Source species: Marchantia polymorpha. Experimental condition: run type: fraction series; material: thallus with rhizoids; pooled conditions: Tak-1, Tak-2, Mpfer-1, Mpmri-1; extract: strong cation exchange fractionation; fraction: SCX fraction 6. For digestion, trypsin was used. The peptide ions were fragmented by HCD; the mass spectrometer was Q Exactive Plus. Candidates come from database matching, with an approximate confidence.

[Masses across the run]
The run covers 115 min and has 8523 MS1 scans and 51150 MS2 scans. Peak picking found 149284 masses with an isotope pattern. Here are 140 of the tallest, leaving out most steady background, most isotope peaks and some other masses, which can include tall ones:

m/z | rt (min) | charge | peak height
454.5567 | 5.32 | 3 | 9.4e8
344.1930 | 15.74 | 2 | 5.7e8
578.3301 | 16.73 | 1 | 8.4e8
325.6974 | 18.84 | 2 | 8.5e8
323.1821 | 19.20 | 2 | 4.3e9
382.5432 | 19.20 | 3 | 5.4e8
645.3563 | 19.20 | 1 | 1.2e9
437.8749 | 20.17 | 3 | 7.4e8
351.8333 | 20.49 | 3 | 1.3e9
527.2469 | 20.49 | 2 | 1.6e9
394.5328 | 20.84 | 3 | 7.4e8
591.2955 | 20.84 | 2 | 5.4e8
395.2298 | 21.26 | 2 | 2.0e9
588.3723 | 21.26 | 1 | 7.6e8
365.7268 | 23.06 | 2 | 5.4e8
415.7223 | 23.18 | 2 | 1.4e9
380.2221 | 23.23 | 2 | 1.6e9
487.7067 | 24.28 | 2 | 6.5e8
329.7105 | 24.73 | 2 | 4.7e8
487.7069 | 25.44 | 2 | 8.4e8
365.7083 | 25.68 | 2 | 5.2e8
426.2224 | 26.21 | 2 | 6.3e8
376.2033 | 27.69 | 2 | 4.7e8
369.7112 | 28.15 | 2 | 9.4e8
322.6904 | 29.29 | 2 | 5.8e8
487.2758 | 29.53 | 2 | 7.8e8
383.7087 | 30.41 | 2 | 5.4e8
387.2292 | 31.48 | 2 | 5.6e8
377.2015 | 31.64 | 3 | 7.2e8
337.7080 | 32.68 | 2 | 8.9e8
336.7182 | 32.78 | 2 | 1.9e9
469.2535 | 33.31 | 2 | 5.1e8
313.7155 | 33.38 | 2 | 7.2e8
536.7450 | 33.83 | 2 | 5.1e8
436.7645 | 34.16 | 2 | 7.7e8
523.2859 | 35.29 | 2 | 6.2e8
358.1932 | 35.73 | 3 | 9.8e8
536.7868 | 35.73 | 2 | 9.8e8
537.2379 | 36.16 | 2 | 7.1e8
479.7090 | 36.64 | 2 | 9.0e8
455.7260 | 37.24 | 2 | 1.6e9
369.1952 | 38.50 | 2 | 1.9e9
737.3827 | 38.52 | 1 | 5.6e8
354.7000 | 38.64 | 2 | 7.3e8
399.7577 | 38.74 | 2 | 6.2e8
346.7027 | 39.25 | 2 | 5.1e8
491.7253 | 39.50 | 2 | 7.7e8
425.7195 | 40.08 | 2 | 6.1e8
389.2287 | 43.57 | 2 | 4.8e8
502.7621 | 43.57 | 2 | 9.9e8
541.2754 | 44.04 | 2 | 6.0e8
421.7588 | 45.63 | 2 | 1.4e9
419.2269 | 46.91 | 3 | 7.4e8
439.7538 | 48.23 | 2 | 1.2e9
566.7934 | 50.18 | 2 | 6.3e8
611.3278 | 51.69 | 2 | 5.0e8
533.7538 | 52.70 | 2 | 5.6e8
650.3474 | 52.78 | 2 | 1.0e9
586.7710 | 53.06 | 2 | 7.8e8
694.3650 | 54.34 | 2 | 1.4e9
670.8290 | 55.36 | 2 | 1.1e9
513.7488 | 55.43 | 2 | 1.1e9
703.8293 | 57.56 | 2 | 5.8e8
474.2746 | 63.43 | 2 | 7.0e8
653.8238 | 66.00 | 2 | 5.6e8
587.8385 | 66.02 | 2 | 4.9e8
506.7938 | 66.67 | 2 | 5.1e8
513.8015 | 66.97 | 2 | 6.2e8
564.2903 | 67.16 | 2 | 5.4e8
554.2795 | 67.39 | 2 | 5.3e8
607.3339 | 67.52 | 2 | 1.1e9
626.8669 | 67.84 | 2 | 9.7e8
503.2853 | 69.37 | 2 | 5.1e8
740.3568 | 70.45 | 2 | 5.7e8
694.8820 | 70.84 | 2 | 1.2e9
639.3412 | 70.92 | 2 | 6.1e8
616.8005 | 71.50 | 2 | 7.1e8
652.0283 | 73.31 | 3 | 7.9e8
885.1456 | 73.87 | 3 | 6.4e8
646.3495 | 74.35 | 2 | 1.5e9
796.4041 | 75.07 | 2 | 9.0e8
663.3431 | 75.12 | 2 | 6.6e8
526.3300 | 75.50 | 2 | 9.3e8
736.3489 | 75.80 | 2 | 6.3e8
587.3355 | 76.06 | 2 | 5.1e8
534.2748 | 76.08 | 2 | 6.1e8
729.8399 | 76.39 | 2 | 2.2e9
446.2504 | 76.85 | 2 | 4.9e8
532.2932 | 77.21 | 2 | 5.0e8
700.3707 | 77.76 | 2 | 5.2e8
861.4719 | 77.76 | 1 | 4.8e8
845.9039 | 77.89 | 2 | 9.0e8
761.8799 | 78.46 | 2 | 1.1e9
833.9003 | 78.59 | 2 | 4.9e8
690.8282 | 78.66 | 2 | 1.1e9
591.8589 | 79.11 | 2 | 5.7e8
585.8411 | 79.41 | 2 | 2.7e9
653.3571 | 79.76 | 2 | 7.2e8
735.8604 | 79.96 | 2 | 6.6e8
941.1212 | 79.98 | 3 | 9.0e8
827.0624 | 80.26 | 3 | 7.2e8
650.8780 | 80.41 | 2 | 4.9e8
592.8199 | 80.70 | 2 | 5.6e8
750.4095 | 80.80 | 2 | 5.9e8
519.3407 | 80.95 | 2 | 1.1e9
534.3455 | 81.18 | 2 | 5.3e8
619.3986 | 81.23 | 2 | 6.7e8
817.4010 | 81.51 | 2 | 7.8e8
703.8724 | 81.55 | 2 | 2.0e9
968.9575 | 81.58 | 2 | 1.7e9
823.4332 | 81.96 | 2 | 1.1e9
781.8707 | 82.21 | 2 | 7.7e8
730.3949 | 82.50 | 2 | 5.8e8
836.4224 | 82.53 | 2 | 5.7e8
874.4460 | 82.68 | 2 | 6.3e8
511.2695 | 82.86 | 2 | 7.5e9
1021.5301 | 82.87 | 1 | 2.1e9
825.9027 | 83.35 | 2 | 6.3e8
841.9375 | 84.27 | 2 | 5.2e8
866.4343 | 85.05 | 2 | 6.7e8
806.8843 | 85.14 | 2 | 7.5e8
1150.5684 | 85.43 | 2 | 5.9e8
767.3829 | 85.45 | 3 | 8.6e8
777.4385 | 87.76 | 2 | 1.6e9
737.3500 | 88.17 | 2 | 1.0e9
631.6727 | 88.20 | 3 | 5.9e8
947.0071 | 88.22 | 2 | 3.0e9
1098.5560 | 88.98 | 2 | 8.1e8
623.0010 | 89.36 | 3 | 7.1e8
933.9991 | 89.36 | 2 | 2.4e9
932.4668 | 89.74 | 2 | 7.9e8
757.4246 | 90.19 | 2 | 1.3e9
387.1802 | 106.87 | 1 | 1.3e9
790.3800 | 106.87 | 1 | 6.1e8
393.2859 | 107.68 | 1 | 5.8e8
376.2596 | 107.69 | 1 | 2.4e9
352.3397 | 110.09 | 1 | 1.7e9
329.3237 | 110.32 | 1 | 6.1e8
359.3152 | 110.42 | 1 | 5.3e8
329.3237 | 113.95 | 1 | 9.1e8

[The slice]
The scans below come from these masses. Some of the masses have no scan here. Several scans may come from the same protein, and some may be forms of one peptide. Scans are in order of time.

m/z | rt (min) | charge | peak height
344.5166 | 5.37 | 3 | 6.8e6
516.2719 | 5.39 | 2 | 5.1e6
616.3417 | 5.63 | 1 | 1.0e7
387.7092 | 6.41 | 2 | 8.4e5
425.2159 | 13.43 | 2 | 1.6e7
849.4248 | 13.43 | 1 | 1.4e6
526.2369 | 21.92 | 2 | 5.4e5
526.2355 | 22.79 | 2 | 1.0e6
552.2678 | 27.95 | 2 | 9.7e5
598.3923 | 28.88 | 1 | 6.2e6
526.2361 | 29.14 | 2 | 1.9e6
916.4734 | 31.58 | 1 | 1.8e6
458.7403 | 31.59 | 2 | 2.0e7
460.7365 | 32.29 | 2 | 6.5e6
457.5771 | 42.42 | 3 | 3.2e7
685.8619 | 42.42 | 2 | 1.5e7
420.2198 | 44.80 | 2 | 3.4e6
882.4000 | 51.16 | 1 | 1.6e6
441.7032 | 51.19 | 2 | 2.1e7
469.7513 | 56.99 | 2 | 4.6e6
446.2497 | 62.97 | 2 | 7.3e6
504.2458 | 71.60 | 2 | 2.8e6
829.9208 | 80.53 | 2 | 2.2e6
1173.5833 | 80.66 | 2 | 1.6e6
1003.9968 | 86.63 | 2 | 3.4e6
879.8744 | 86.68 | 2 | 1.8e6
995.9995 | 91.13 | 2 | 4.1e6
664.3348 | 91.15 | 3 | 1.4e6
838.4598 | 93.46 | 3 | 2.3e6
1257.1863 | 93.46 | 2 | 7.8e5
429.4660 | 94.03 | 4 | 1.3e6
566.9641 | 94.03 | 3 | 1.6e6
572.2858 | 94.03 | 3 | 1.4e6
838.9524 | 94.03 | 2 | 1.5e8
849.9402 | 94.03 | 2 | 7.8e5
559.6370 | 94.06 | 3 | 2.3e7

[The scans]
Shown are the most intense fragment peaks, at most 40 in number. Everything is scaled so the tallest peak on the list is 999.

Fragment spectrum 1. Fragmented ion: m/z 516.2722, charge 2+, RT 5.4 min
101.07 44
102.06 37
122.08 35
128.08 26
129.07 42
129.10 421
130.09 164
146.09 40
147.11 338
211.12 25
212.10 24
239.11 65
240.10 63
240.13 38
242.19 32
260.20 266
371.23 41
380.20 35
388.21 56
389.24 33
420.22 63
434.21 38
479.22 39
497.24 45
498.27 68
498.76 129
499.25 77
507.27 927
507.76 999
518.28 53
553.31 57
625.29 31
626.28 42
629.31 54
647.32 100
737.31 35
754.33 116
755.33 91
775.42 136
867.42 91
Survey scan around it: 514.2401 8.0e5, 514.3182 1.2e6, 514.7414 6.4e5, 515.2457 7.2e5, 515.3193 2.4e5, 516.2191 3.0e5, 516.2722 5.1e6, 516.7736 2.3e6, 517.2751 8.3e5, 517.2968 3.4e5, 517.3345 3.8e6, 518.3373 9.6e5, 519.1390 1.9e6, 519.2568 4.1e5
Best hit: QQKEEELK (99%)
Ions assigned:
147.11,y1
260.20,y2
389.24,y3
518.28,y4
647.32,y5
775.42,y6
388.21,y6^2+
129.10,y1-H2O
130.09,y1-NH3
242.19,y2-H2O
371.23,y3-H2O
629.31,y5-H2O
239.11,b2-H2O
240.10,b2-NH3
497.24,b4-NH3
625.29,b5-H2O
626.28,b5-NH3
754.33,b6-H2O
755.33,b6-NH3
867.42,b7-H2O
434.21,b7-H2O^2+
101.07,a1
507.27,precursor-H2O^2+
507.76,precursor-NH3^2+
102.06,imm. E

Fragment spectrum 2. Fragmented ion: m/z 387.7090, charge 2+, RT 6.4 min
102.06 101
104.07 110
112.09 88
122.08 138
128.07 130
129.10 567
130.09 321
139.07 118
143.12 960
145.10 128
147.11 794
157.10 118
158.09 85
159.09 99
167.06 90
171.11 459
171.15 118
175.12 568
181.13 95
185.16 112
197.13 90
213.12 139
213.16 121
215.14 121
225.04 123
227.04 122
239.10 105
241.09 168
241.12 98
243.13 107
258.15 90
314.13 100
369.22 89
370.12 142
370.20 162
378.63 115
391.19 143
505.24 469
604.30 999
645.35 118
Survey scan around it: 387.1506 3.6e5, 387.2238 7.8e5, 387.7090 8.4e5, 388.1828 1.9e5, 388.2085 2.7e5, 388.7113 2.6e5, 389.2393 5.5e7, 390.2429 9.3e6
Best hit: AVVNSER (95%)
Ions assigned:
175.12,y1
391.19,y3
505.24,y4
604.30,y5
171.11,b2
158.09,y1-NH3
143.12,a2
102.06,imm. E
112.09,imm. R-NH3

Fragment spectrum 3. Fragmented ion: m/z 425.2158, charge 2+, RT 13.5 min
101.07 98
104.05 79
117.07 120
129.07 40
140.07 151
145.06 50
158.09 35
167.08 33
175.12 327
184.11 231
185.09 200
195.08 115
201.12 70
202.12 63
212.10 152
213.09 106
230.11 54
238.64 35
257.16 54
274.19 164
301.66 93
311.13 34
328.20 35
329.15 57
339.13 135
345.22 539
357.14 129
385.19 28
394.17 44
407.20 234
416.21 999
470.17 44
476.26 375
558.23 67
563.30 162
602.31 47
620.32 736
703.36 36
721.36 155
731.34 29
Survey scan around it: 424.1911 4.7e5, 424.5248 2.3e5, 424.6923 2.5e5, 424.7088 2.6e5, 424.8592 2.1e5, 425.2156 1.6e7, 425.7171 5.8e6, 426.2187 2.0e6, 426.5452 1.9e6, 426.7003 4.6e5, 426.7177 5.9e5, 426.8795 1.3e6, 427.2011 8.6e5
Best hit: QTGSMAVR (99%)
Ions assigned:
175.12,y1
274.19,y2
345.22,y3
476.26,y4
238.64,y4^2+
563.30,y5
620.32,y6
721.36,y7
230.11,b2
158.09,y1-NH3
257.16,y2-NH3
328.20,y3-NH3
602.31,y6-H2O
301.66,y6-H2O^2+
703.36,y7-H2O
212.10,b2-H2O
213.09,b2-NH3
357.14,b4-NH3
558.23,b6-H2O
101.07,a1
202.12,a2
416.21,precursor-H2O^2+
117.07,int GS-CO
145.06,int GS
104.05,imm. M

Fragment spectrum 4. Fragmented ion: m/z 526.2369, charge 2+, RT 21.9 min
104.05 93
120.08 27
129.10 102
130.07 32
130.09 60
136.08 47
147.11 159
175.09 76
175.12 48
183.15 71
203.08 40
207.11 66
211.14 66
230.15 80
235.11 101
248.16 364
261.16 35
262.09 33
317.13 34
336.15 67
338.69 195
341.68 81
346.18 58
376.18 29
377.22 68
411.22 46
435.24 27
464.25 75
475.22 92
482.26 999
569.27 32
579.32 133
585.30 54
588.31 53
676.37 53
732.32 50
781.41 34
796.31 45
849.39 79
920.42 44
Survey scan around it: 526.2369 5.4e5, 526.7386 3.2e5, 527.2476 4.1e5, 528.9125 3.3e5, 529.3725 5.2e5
Best hit: MANM[+15.9949]LEGGGR (99%)
Ions assigned:
175.12,y1
346.18,y4
475.22,y5
588.31,y6
849.39,y8
920.42,y9
203.08,b2
317.13,b3
175.09,a2
104.05,imm. M

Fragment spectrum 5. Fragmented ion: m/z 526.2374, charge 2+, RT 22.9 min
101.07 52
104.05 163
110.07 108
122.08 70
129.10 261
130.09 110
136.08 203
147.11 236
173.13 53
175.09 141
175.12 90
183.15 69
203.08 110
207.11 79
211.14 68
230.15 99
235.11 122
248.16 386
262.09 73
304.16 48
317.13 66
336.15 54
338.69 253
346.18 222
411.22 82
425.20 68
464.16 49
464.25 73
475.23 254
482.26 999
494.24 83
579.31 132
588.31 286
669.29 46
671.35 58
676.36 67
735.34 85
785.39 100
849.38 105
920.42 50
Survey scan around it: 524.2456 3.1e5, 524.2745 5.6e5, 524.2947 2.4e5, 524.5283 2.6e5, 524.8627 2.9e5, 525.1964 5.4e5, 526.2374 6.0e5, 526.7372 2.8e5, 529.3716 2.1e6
Same precursor as scan 4. The peaks in common include that scan's b2, b3, y1, y4, y5, y6, y8 and y9.
Best hit: MANM[+15.9949]LEGGGR (99%)
Ions assigned:
175.12,y1
346.18,y4
475.23,y5
588.31,y6
735.34,y7
849.38,y8
425.20,y8^2+
920.42,y9
203.08,b2
317.13,b3
464.16,b4
671.35,y7-CH4SO
785.39,y8-CH4SO
175.09,a2
494.24,precursor-CH4SO^2+
104.05,imm. M

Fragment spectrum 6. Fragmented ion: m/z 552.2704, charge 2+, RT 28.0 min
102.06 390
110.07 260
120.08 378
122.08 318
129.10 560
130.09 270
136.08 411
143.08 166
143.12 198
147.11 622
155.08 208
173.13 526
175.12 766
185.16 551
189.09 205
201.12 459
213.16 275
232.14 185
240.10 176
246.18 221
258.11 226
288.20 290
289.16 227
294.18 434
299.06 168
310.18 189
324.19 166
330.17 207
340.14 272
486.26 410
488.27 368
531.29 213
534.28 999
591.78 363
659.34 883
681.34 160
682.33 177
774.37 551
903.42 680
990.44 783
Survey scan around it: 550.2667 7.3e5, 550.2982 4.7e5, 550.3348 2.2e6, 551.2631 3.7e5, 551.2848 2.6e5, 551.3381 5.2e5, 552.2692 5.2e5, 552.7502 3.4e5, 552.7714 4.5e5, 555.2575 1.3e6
Best hit: LSEDQENLR (99%)
Ions assigned:
175.12,y1
288.20,y2
531.29,y4
659.34,y5
774.37,y6
903.42,y7
990.44,y8
201.12,b2
173.13,a2
102.06,imm. E

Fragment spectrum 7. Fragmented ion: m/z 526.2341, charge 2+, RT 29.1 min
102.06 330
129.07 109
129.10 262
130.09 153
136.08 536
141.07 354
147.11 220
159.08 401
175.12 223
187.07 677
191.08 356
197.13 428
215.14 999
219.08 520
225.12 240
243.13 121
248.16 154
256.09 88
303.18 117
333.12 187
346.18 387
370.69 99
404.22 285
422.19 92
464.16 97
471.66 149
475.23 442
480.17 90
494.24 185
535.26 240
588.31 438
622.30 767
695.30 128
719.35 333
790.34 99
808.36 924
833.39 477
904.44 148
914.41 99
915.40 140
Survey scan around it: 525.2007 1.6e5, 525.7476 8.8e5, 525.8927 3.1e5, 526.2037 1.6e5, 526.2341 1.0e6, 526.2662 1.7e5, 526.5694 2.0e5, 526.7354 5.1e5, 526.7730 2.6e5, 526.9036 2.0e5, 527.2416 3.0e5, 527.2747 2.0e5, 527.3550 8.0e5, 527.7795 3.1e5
Same precursor as scan 4, but 7 min later. A modification may sit on another residue here, which would move the fragments between the two sites. The peaks in common include that scan's y1, y4, y5 and y6.
Best hit: M[+15.9949]ANMLEGGGR (90%)
Ions assigned:
175.12,y1
346.18,y4
475.23,y5
588.31,y6
719.35,y7
833.39,y8
904.44,y9
219.08,b2
333.12,b3
464.16,b4
191.08,a2
494.24,precursor-CH4SO^2+
102.06,imm. E

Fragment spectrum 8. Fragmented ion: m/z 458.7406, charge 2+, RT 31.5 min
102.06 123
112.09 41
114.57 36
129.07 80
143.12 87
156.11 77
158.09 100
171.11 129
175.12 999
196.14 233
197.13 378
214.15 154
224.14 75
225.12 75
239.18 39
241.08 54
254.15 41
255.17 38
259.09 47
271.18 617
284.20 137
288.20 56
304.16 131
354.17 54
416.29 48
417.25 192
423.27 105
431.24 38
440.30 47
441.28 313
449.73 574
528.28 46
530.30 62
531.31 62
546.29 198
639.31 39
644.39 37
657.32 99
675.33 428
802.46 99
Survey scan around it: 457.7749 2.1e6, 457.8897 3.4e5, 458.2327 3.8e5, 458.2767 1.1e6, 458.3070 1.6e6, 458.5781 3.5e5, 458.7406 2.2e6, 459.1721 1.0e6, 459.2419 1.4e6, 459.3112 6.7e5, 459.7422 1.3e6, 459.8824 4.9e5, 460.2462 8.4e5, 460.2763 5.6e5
Best hit: QIEELER (99%)
Ions assigned:
175.12,y1
304.16,y2
417.25,y3
546.29,y4
675.33,y5
158.09,y1-NH3
528.28,y4-H2O
657.32,y5-H2O
224.14,b2-H2O
225.12,b2-NH3
354.17,b3-NH3
214.15,a2
449.73,precursor-H2O^2+
241.08,int EE-H2O
259.09,int EE
102.06,imm. E
112.09,imm. R-NH3

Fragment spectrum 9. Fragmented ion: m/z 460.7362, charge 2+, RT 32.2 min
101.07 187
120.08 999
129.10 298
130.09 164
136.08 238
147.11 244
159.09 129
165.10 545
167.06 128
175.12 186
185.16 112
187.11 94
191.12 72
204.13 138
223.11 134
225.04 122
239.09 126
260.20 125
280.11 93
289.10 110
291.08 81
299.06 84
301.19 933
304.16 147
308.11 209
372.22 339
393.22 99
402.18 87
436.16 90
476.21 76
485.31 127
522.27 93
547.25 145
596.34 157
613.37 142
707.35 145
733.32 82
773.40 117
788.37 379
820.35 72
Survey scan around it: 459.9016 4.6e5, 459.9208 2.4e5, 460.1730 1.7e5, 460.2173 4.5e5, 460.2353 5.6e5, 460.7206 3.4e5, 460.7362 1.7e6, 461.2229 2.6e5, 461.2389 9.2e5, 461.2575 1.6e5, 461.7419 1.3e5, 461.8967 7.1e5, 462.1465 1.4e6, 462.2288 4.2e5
Best hit: FC[+57.0215]QIAPGK (99%)
Ions assigned:
147.11,y1
204.13,y2
301.19,y3
372.22,y4
485.31,y5
613.37,y6
773.40,y7
308.11,b2
436.16,b3
129.10,y1-H2O
130.09,y1-NH3
187.11,y2-NH3
596.34,y6-NH3
280.11,a2
289.10,int C[+57.0215]Q
402.18,int C[+57.0215]QI
101.07,imm. Q
120.08,imm. F

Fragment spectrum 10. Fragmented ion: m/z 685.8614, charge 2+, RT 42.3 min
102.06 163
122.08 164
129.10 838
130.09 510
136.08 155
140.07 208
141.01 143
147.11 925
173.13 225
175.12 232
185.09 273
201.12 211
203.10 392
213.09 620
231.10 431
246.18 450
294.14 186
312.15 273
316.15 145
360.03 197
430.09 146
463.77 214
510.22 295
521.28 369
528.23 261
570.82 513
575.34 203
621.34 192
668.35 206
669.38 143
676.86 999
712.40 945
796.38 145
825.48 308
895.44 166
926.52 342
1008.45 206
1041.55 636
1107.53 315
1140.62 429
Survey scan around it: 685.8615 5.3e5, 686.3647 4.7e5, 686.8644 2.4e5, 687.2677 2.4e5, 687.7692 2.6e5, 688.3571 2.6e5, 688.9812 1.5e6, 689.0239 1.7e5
Best hit: ETVDTIHETVVK (99%)
Ions assigned:
147.11,y1
246.18,y2
575.34,y5
712.40,y6
825.48,y7
926.52,y8
463.77,y8^2+
1041.55,y9
521.28,y9^2+
1140.62,y10
570.82,y10^2+
621.34,y11^2+
231.10,b2
796.38,b7
129.10,y1-H2O
130.09,y1-NH3
213.09,b2-H2O
312.15,b3-H2O
528.23,b5-H2O
1008.45,b9-H2O
1107.53,b10-H2O
102.06,a1
203.10,a2
676.86,precursor-H2O^2+
173.13,int TV-CO
201.12,int TV
316.15,int TVD

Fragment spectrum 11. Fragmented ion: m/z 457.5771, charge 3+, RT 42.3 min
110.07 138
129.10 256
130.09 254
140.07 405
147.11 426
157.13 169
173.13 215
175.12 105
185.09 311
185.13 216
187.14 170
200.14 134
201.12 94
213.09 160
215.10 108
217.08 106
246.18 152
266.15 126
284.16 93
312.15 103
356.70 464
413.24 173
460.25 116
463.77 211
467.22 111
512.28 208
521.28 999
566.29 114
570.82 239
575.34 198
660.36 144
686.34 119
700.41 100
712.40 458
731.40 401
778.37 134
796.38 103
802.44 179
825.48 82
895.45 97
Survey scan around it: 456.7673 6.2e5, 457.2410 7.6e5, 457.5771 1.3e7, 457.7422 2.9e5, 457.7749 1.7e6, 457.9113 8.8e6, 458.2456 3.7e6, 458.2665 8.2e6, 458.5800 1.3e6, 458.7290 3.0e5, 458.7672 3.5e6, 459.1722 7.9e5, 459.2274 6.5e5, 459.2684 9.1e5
The same neutral mass as scan 10, in a different charge state and at about the same time. Shared peaks include scan 10's y1, y2, y5, y6, y7, y8^2+, y9^2+ and y10^2+.
Best hit: ETVDTIHETVVK (99%)
Ions assigned:
147.11,y1
246.18,y2
173.13,y3^2+
575.34,y5
712.40,y6
356.70,y6^2+
825.48,y7
413.24,y7^2+
463.77,y8^2+
521.28,y9^2+
570.82,y10^2+
796.38,b7
129.10,y1-H2O
130.09,y1-NH3
512.28,y9-H2O^2+
213.09,b2-H2O
312.15,b3-H2O
778.37,b7-H2O
201.12,int TV
215.10,int VD
217.08,int DT
467.22,int DTIH
110.07,imm. H
Probably mixed in: IAASLVADR/2 at m/z 458.26, with y1 175.12, b2 185.13, y4 460.25, y6 660.36, y7 731.40, y8 802.44

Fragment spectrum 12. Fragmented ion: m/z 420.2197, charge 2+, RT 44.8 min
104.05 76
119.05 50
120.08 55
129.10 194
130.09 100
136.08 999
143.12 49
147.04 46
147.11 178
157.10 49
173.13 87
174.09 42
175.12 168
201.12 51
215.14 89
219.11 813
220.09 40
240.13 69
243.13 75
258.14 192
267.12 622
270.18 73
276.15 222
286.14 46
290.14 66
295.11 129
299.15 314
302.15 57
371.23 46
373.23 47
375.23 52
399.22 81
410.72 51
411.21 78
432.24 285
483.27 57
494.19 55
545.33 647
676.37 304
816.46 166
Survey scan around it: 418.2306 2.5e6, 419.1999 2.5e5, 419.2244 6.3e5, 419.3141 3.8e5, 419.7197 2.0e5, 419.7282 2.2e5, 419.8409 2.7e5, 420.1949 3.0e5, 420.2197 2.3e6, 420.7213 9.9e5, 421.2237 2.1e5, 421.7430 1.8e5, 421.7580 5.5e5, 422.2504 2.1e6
Best hit: YMLGVEK (99%)
Ions assigned:
147.11,y1
276.15,y2
375.23,y3
432.24,y4
545.33,y5
676.37,y6
295.11,b2
129.10,y1-H2O
130.09,y1-NH3
258.14,y2-H2O
267.12,a2
411.21,precursor-H2O^2+
157.10,int GV
270.18,int LGV
286.14,int GVE
302.15,int MLG
399.22,int LGVE
104.05,imm. M
136.08,imm. Y

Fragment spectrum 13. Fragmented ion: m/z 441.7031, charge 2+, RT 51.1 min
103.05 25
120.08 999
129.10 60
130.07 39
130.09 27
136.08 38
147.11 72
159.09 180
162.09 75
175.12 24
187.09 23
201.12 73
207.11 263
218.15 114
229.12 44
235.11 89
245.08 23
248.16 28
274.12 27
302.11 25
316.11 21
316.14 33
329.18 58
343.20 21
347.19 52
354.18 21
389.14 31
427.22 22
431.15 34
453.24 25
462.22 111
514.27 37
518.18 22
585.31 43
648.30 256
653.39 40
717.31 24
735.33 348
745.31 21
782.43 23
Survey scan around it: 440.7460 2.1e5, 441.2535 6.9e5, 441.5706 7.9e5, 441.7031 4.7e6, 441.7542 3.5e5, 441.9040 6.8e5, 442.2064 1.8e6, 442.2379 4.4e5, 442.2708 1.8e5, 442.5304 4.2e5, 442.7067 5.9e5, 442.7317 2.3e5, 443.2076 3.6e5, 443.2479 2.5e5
Best hit: FSWDEAK (99%)
Ions assigned:
147.11,y1
218.15,y2
347.19,y3
462.22,y4
648.30,y5
735.33,y6
235.11,b2
129.10,y1-H2O
130.09,y1-NH3
201.12,y2-NH3
329.18,y3-H2O
717.31,y6-H2O
207.11,a2
245.08,int DE
274.12,int SW
302.11,int WD
316.11,int DEA
389.14,int SWD
431.15,int WDE
518.18,int SWDE
120.08,imm. F
159.09,imm. W

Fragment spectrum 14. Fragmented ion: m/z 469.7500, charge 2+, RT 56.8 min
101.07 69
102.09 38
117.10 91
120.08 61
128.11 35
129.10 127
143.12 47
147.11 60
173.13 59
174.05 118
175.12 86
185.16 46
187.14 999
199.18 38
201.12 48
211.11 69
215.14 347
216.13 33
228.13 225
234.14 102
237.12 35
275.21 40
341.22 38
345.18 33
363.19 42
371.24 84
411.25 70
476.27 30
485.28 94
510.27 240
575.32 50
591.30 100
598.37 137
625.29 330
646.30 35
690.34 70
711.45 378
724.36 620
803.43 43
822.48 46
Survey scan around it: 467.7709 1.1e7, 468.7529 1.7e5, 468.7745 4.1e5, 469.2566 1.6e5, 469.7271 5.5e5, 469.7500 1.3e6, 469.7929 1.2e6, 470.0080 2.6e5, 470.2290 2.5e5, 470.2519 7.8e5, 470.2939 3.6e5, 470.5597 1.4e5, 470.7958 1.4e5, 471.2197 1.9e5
Best hit: TLVDFTSR (99%)
Ions assigned:
175.12,y1
510.27,y4
625.29,y5
724.36,y6
215.14,b2
187.14,a2
120.08,imm. F
Probably mixed in: VQLLNPVR/2 at m/z 469.79, with b2 228.13, b3 341.22, y3 371.24, y4 485.28, y5 598.37, y6 711.45

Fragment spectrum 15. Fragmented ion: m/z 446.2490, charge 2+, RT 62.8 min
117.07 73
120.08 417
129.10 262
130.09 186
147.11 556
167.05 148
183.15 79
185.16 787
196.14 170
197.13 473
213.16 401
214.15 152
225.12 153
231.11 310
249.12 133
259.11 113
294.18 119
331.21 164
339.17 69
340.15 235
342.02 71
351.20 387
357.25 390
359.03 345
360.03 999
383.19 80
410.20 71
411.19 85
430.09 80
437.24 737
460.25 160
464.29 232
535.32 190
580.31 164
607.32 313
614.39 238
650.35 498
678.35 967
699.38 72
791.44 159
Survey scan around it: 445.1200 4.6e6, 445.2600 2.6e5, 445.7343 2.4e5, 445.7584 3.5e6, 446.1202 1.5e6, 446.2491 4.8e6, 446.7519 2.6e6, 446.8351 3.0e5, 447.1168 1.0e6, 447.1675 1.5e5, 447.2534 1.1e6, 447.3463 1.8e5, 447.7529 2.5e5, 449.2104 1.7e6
Best hit: QLDALGFK (99%)
Ions assigned:
147.11,y1
294.18,y2
351.20,y3
464.29,y4
535.32,y5
650.35,y6
129.10,y1-H2O
130.09,y1-NH3
225.12,b2-NH3
339.17,b3-H2O
340.15,b3-NH3
410.20,b4-H2O
411.19,b4-NH3
580.31,b6-H2O
214.15,a2
437.24,precursor-H2O^2+
120.08,imm. F

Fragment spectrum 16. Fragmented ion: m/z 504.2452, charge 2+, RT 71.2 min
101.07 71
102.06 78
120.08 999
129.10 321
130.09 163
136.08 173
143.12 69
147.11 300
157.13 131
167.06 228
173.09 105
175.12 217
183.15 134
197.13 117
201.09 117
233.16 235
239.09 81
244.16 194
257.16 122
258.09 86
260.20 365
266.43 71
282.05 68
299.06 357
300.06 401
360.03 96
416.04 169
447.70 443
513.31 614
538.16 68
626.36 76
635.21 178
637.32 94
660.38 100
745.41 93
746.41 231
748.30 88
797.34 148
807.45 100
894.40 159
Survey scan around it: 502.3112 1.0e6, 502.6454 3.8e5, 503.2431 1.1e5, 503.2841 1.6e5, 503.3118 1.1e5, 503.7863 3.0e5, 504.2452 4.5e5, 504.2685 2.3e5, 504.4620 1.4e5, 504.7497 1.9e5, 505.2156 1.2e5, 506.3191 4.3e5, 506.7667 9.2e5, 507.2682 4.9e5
Best hit: LPC[+57.0215]FDDLK (99%)
Ions assigned:
147.11,y1
260.20,y2
637.32,y5
797.34,y6
894.40,y7
447.70,y7^2+
748.30,b6
129.10,y1-H2O
130.09,y1-NH3
183.15,a2
538.16,int C[+57.0215]FDD
635.21,int PC[+57.0215]FDD
120.08,imm. F

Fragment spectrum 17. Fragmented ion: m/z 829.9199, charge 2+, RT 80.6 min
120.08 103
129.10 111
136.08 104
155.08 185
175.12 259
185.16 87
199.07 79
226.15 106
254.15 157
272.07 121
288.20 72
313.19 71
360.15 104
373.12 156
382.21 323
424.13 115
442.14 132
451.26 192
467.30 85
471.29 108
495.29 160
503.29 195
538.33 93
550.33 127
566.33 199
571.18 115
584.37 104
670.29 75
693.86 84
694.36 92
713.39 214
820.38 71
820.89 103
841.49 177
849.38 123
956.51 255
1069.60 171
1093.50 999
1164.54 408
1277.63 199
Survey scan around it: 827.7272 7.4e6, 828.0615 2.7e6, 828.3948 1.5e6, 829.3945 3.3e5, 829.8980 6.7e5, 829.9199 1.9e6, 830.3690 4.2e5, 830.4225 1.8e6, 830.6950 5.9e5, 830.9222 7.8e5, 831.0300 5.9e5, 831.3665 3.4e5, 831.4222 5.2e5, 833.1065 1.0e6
Best hit: PGVQLAPAC[+57.0215]FDGLSAR (90%)
Ions assigned:
175.12,y1
503.29,y5
1093.50,y10
1164.54,y11
1277.63,y12
155.08,b2
254.15,b3
382.21,b4
495.29,b5
566.33,b6
226.15,a3
467.30,a5
538.33,a6
313.19,int QLA
120.08,imm. F

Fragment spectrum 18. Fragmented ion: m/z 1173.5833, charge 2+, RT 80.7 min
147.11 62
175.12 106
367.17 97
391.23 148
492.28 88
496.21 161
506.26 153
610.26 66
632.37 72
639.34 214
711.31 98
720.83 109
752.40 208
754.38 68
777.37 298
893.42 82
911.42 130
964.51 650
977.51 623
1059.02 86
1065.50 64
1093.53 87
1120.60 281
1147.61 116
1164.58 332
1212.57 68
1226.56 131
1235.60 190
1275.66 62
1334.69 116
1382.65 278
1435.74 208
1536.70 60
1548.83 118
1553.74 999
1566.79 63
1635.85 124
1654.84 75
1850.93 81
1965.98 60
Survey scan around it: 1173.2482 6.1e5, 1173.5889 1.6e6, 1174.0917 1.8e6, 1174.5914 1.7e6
Best hit: ATGHENTSLTVDGVPIDSYITR (99%)
Ions assigned:
175.12,y1
639.34,y5
754.38,y6
964.51,y8
1120.60,y10
1334.69,y12
1435.74,y13
1548.83,y14
1635.85,y15
1850.93,y17
1059.02,y19^2+
367.17,b4
496.21,b5
610.26,b6
711.31,b7
911.42,b9
1226.56,b12
1382.65,b14
893.42,b9-H2O
1093.53,b11-H2O
1164.58,precursor-H2O^2+

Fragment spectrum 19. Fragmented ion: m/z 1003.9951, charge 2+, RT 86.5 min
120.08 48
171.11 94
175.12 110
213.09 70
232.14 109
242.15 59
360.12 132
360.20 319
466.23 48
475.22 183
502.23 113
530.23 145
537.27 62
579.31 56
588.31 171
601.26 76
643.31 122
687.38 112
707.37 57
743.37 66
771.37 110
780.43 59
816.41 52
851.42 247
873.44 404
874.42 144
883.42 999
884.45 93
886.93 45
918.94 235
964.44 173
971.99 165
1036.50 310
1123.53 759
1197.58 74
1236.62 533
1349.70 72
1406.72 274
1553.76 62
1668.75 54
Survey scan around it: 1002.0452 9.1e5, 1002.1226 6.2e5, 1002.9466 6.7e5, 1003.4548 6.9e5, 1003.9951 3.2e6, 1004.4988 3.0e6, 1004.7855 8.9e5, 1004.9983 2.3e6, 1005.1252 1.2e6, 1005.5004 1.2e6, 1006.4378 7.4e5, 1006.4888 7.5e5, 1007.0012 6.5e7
Best hit: LGAPDM[+15.9949]GLLSYGEVLDQGR (99%)
Ions assigned:
175.12,y1
232.14,y2
360.20,y3
475.22,y4
588.31,y5
687.38,y6
816.41,y7
873.44,y8
1036.50,y9
1123.53,y10
1236.62,y11
1349.70,y12
1406.72,y13
1553.76,y14
883.42,y16^2+
918.94,y17^2+
171.11,b2
242.15,b3
601.26,b6
771.37,b8
884.45,b9
851.42,y16-CH4SO^2+
874.42,y16-H2O^2+
537.27,b6-CH4SO
707.37,b8-CH4SO
743.37,a8
971.99,precursor-CH4SO^2+
213.09,int PD
360.12,int PDM[+15.9949]
530.23,int PDM[+15.9949]GL
643.31,int PDM[+15.9949]GLL

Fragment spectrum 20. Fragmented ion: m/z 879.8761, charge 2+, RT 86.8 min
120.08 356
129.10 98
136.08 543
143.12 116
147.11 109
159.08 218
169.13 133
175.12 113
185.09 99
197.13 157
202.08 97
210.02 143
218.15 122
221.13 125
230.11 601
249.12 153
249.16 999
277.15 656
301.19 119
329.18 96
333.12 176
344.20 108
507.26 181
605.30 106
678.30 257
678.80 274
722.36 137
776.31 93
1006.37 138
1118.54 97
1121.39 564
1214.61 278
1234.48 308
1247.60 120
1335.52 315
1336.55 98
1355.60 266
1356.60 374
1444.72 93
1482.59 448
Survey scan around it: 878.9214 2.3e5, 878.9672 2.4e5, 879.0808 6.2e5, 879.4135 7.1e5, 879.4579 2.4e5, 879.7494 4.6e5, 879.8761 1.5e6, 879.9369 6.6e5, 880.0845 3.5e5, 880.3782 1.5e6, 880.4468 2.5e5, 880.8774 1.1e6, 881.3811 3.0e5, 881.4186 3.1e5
Best hit: not identified

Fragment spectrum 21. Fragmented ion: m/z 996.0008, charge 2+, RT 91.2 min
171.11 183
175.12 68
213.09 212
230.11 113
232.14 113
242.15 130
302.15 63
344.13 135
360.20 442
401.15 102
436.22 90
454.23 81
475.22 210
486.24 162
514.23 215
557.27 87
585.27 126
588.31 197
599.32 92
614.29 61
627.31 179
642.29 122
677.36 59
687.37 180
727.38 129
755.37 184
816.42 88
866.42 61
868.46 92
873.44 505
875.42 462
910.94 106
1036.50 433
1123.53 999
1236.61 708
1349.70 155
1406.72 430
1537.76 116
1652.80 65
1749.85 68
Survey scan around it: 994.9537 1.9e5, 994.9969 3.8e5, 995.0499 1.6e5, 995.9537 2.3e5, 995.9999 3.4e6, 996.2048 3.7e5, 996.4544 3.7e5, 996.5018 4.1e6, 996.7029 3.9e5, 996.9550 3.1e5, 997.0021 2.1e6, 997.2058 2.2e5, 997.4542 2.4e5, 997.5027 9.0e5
Compared with scan 19, the neutral mass is about 15.99 Da lighter. Recurring here: scan 19's y6, y7, y8, y9, y10, y11, y12 and y13. Moved by the same mass, divided by the ion's charge: scan 19's b6 to 585.27, b8 to 755.37, b9 to 868.46, y14 to 1537.76, y16^2+ to 875.42.
Best hit: LGAPDMGLLSYGEVLDQGR (99%)
Ions assigned:
175.12,y1
232.14,y2
360.20,y3
475.22,y4
588.31,y5
687.37,y6
816.42,y7
873.44,y8
1036.50,y9
1123.53,y10
1236.61,y11
1349.70,y12
1406.72,y13
1537.76,y14
1652.80,y15
1749.85,y16
875.42,y16^2+
910.94,y17^2+
171.11,b2
242.15,b3
454.23,b5
585.27,b6
642.29,b7
755.37,b8
868.46,b9
866.42,y16-H2O^2+
436.22,b5-H2O
557.27,a6
614.29,a7
727.38,a8
213.09,int PD
302.15,int MGL
344.13,int PDM
401.15,int PDMG
514.23,int PDMGL
627.31,int PDMGLL

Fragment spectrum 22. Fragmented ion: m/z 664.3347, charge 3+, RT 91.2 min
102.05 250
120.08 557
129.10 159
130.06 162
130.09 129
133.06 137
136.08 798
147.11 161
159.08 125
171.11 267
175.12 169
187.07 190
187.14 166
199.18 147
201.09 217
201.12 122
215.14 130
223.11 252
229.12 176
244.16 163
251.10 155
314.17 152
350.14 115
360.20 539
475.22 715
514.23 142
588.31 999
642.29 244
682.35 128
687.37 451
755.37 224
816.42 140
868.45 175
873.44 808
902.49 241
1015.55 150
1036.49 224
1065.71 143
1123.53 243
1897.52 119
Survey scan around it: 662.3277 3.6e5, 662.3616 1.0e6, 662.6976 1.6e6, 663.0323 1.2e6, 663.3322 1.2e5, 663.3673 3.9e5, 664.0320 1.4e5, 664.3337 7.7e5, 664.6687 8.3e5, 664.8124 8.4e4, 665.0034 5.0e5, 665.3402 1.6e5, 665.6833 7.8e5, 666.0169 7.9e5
Same neutral mass as scan 21, at another charge and at about the same time. Shared peaks include scan 21's y3, y4, y5, y6, y7, y8, y9 and y10.
Best hit: LGAPDMGLLSYGEVLDQGR (99%)
Ions assigned:
175.12,y1
360.20,y3
475.22,y4
588.31,y5
687.37,y6
816.42,y7
873.44,y8
1036.49,y9
1123.53,y10
171.11,b2
642.29,b7
755.37,b8
868.45,b9
159.08,int GE-CO
187.07,int GE
201.12,int LS
223.11,int SY-CO
229.12,int EV
251.10,int SY
514.23,int PDMGL
102.05,imm. E
136.08,imm. Y

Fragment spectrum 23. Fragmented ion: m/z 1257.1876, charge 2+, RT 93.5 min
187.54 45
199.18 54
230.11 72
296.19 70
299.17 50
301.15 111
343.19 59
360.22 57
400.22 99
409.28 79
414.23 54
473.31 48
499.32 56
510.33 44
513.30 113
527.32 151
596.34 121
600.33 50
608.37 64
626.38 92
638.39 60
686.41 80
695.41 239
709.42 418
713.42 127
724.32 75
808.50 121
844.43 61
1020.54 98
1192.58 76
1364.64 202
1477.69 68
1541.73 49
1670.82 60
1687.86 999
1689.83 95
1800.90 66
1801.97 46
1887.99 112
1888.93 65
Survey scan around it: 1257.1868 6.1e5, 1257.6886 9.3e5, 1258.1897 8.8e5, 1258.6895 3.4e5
Best hit: LITQAVSIPIIGDGDNGYGGVLNVK (90%)
Ions assigned:
360.22,y3
473.31,y4
686.41,y7
1020.54,y10
1192.58,y12
1364.64,y14
1687.86,y17
844.43,y17^2+
1887.99,y19
527.32,b5
626.38,b6
713.42,b7
343.19,y3-NH3
1670.82,y17-NH3
608.37,b6-H2O
695.41,b7-H2O
808.50,b8-H2O
199.18,a2
499.32,a5
230.11,int TQ
299.17,int QAV
301.15,int TQA
400.22,int TQAV
414.23,int ITQA

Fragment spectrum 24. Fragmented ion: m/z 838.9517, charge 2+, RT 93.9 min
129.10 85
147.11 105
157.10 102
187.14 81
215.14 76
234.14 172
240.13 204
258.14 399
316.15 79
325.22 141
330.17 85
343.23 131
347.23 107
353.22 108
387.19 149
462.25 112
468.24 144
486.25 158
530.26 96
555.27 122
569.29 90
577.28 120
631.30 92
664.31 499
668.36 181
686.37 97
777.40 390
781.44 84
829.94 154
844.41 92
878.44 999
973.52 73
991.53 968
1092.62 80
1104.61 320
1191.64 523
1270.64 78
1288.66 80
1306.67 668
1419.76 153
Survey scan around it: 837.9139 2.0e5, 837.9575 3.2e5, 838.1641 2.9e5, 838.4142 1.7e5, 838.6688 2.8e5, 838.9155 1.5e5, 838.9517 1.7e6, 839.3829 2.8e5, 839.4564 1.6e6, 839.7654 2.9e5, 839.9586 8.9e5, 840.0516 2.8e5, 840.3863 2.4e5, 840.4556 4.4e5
Best hit: VGTLDSLLTLSDDLSK (99%)
Ions assigned:
147.11,y1
234.14,y2
347.23,y3
462.25,y4
577.28,y5
664.31,y6
777.40,y7
878.44,y8
991.53,y9
1104.61,y10
1191.64,y11
1306.67,y12
1419.76,y13
157.10,b2
258.14,b3
486.25,b5
686.37,b7
973.52,y9-H2O
1288.66,y12-H2O
240.13,b3-H2O
353.22,b4-H2O
468.24,b5-H2O
555.27,b6-H2O
668.36,b7-H2O
781.44,b8-H2O
129.10,a2
829.94,precursor-H2O^2+
187.14,int TL-CO
215.14,int TL
316.15,int LDS
330.17,int TLD
387.19,int GTLD

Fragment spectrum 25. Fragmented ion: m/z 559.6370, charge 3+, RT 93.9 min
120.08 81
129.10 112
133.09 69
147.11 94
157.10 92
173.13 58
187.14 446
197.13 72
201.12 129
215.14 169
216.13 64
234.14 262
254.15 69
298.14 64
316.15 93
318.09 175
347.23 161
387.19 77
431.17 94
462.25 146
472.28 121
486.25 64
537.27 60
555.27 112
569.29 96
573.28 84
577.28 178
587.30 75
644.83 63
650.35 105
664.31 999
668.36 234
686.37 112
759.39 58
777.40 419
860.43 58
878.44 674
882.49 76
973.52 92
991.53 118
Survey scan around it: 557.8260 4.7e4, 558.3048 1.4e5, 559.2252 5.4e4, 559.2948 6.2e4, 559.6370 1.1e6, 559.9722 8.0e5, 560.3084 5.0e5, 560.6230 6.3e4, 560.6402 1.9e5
Same neutral mass as scan 24, at another charge and at about the same time. Shared peaks include that scan's y2, y3, y4, y5, y6, y7, y8 and y9.
Best hit: VGTLDSLLTLSDDLSK (99%)
Ions assigned:
147.11,y1
234.14,y2
347.23,y3
462.25,y4
577.28,y5
664.31,y6
777.40,y7
878.44,y8
991.53,y9
157.10,b2
486.25,b5
573.28,b6
686.37,b7
216.13,y2-H2O
759.39,y7-H2O
860.43,y8-H2O
973.52,y9-H2O
644.83,y12-H2O^2+
555.27,b6-H2O
668.36,b7-H2O
882.49,b9-H2O
129.10,a2
173.13,int SL-CO
187.14,int TL-CO
197.13,int TL-H2O
201.12,int SL
215.14,int TL
298.14,int LDS-H2O
316.15,int LDS
318.09,int SDD
387.19,int GTLD
431.17,int LSDD

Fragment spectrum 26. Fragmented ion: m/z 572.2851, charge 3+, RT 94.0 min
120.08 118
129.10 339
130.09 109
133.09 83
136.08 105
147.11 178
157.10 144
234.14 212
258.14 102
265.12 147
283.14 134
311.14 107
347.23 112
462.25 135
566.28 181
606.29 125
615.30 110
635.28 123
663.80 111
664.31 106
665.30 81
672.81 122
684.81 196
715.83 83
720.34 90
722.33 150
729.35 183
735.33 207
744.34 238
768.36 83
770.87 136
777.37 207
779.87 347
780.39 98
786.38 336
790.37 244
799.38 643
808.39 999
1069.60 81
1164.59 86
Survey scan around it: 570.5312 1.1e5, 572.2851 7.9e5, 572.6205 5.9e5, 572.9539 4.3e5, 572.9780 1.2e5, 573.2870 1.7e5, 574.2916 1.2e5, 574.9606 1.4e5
Compared with scan 25, this peptide measures about 37.94 Da heavier. The peaks in common include scan 25's b2, y1, y2, y3 and y4.
Best hit: VGTLDSLLTLSDDLSK plus a calcium ion in place of two protons (+37.947 Da), site not determined (90%)
Ions assigned:
147.11,y1
234.14,y2
347.23,y3
462.25,y4
615.30,y11^2+
672.81,y12^2+
729.35,y13^2+
779.87,y14^2+
808.39,y15^2+
157.10,b2
258.14,b3
130.09,y1-NH3
606.29,y11-H2O^2+
663.80,y12-H2O^2+
720.34,y13-H2O^2+
770.87,y14-H2O^2+
799.38,y15-H2O^2+
129.10,a2
566.28,precursor-H2O^3+

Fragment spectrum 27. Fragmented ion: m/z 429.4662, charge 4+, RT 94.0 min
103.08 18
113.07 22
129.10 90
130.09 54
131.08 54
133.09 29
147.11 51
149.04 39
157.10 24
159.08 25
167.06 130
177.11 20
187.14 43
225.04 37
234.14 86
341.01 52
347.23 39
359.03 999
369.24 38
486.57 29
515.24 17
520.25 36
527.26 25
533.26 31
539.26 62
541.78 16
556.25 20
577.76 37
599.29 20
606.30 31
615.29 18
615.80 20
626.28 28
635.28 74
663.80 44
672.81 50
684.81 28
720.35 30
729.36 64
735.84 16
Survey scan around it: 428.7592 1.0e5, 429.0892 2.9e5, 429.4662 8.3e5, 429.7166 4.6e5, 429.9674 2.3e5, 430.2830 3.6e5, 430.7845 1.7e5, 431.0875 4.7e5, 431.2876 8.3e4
The same neutral mass as scan 26, in a different charge state and at about the same time. The peaks in common include that scan's b2, y1, y2, y3, y11^2+, y12^2+ and y13^2+.
Best hit: VGTLDSLLTLSDDLSK with a calcium ion in place of two protons (+37.947 Da); the site is not settled (90%)
Ions assigned:
147.11,y1
234.14,y2
347.23,y3
515.24,y9^2+
615.29,y11^2+
672.81,y12^2+
729.36,y13^2+
157.10,b2
130.09,y1-NH3
663.80,y12-H2O^2+
720.35,y13-H2O^2+
129.10,a2
615.80,y11^2+ M+1

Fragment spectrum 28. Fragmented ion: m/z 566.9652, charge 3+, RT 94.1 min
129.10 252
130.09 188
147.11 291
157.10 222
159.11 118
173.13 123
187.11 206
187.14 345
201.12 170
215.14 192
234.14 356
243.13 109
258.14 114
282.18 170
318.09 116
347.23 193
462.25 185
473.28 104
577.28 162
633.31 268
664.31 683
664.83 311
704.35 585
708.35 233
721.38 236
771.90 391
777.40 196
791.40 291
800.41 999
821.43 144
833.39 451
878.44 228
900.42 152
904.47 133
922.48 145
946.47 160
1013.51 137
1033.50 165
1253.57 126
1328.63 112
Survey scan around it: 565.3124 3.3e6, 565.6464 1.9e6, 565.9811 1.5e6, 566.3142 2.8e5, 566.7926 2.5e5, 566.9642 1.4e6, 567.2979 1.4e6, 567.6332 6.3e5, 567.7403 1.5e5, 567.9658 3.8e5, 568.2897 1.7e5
Relative to scan 25, the neutral mass is about 21.98 Da heavier. The peaks in common include scan 25's y1, y2, y3, y4, y5, y6, y7 and y8. Moved by the same mass: that scan's b7 to 708.35.
Best hit: VGTLDSLLTLSDDLSK + a sodium ion in place of a proton (+21.982 Da) (site open) (90%)
Ions assigned:
147.11,y1
234.14,y2
347.23,y3
462.25,y4
577.28,y5
664.31,y6
777.40,y7
878.44,y8
1328.63,y12
664.83,y12^2+
721.38,y13^2+
771.90,y14^2+
800.41,y15^2+
157.10,b2
258.14,b3
708.35,b7
821.43,b8
922.48,b9
130.09,y1-NH3
791.40,y15-H2O^2+
904.47,b9-H2O
129.10,a2
173.13,int SL-CO
187.14,int TL-CO
201.12,int SL
215.14,int TL
318.09,int SDD

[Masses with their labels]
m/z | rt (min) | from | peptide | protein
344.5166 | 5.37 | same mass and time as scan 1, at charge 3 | QQKEEELK | V-type proton ATPase subunit C (A0A176VX99)
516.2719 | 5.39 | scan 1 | QQKEEELK | V-type proton ATPase subunit C (A0A176VX99)
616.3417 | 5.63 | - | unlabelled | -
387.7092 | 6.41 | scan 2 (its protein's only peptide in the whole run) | AVVNSER | Fe2OG dioxygenase domain-containing protein (A0A176VG69) (rests on one peptide)
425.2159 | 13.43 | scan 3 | QTGSMAVR | V-type proton ATPase subunit C (A0A176VX99)
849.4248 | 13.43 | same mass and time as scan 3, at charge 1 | QTGSMAVR | V-type proton ATPase subunit C (A0A176VX99)
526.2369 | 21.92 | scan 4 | MANM[+15.9949]LEGGGR | Isocitrate lyase (A0AAF6BQL9)
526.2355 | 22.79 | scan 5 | MANM[+15.9949]LEGGGR | Isocitrate lyase (A0AAF6BQL9)
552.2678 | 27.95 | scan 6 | LSEDQENLR | V-type proton ATPase subunit C (A0A176VX99)
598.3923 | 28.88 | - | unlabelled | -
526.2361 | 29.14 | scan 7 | M[+15.9949]ANMLEGGGR | Isocitrate lyase (A0AAF6BQL9)
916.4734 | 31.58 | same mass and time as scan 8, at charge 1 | QIEELER | V-type proton ATPase subunit C (A0A176VX99)
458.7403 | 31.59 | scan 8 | QIEELER | V-type proton ATPase subunit C (A0A176VX99)
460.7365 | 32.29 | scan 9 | FC[+57.0215]QIAPGK | Isocitrate lyase (A0AAF6BQL9)
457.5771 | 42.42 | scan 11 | ETVDTIHETVVK | V-type proton ATPase subunit C (A0A176VX99)
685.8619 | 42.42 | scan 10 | ETVDTIHETVVK | V-type proton ATPase subunit C (A0A176VX99)
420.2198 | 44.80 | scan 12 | YMLGVEK | Isocitrate lyase (A0AAF6BQL9)
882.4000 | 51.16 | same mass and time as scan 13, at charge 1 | FSWDEAK | V-type proton ATPase subunit C (A0A176VX99)
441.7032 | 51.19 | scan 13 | FSWDEAK | V-type proton ATPase subunit C (A0A176VX99)
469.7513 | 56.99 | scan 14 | TLVDFTSR | Isocitrate lyase (A0AAF6BQL9)
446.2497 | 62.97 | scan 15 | QLDALGFK | Isocitrate lyase (A0AAF6BQL9)
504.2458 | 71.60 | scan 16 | LPC[+57.0215]FDDLK | Isocitrate lyase (A0AAF6BQL9)
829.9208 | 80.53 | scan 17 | PGVQLAPAC[+57.0215]FDGLSAR | Isocitrate lyase (A0AAF6BQL9)
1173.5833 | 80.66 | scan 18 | ATGHENTSLTVDGVPIDSYITR | V-type proton ATPase subunit C (A0A176VX99)
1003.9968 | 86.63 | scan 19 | LGAPDM[+15.9949]GLLSYGEVLDQGR | Isocitrate lyase (A0AAF6BQL9)
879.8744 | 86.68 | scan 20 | unlabelled | -
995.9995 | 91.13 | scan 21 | LGAPDMGLLSYGEVLDQGR | Isocitrate lyase (A0AAF6BQL9)
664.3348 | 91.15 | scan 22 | LGAPDMGLLSYGEVLDQGR | Isocitrate lyase (A0AAF6BQL9)
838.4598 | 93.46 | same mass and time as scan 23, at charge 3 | LITQAVSIPIIGDGDNGYGGVLNVK | Isocitrate lyase (A0AAF6BQL9)
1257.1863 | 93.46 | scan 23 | LITQAVSIPIIGDGDNGYGGVLNVK | Isocitrate lyase (A0AAF6BQL9)
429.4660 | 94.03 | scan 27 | VGTLDSLLTLSDDLSK with a calcium ion in place of two protons (+37.947 Da) (unlocalised) | V-type proton ATPase subunit C (A0A176VX99)
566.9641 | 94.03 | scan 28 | VGTLDSLLTLSDDLSK, carrying a sodium ion in place of a proton (+21.982 Da) at an undetermined site | V-type proton ATPase subunit C (A0A176VX99)
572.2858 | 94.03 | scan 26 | VGTLDSLLTLSDDLSK + a calcium ion in place of two protons (+37.947 Da) (site open) | V-type proton ATPase subunit C (A0A176VX99)
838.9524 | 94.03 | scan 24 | VGTLDSLLTLSDDLSK | V-type proton ATPase subunit C (A0A176VX99)
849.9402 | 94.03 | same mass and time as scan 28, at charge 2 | VGTLDSLLTLSDDLSK with a sodium ion in place of a proton (+21.982 Da); the site is not settled | V-type proton ATPase subunit C (A0A176VX99)
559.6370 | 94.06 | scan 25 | VGTLDSLLTLSDDLSK | V-type proton ATPase subunit C (A0A176VX99)

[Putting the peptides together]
- Scans 1, 3, 6, 8, 10, 11, 13, 18, 24, 25, 26, 27 and 28: 8 peptides of V-type proton ATPase subunit C (AXG93_523s1180, A0A176VX99). These scans cover residues 46-61, 76-111, 120-131, 157-164, 258-265 and 267-275 of its 446 residues.
- Scans 4, 5, 7, 9, 12, 14, 15, 16, 17, 19, 21, 22 and 23: 9 peptides of Isocitrate lyase (Mp_6g10540, A0AAF6BQL9). These scans cover residues 142-157, 179-222, 325-332, 335-344, 352-359, 393-407 and 523-530 of its 544 residues.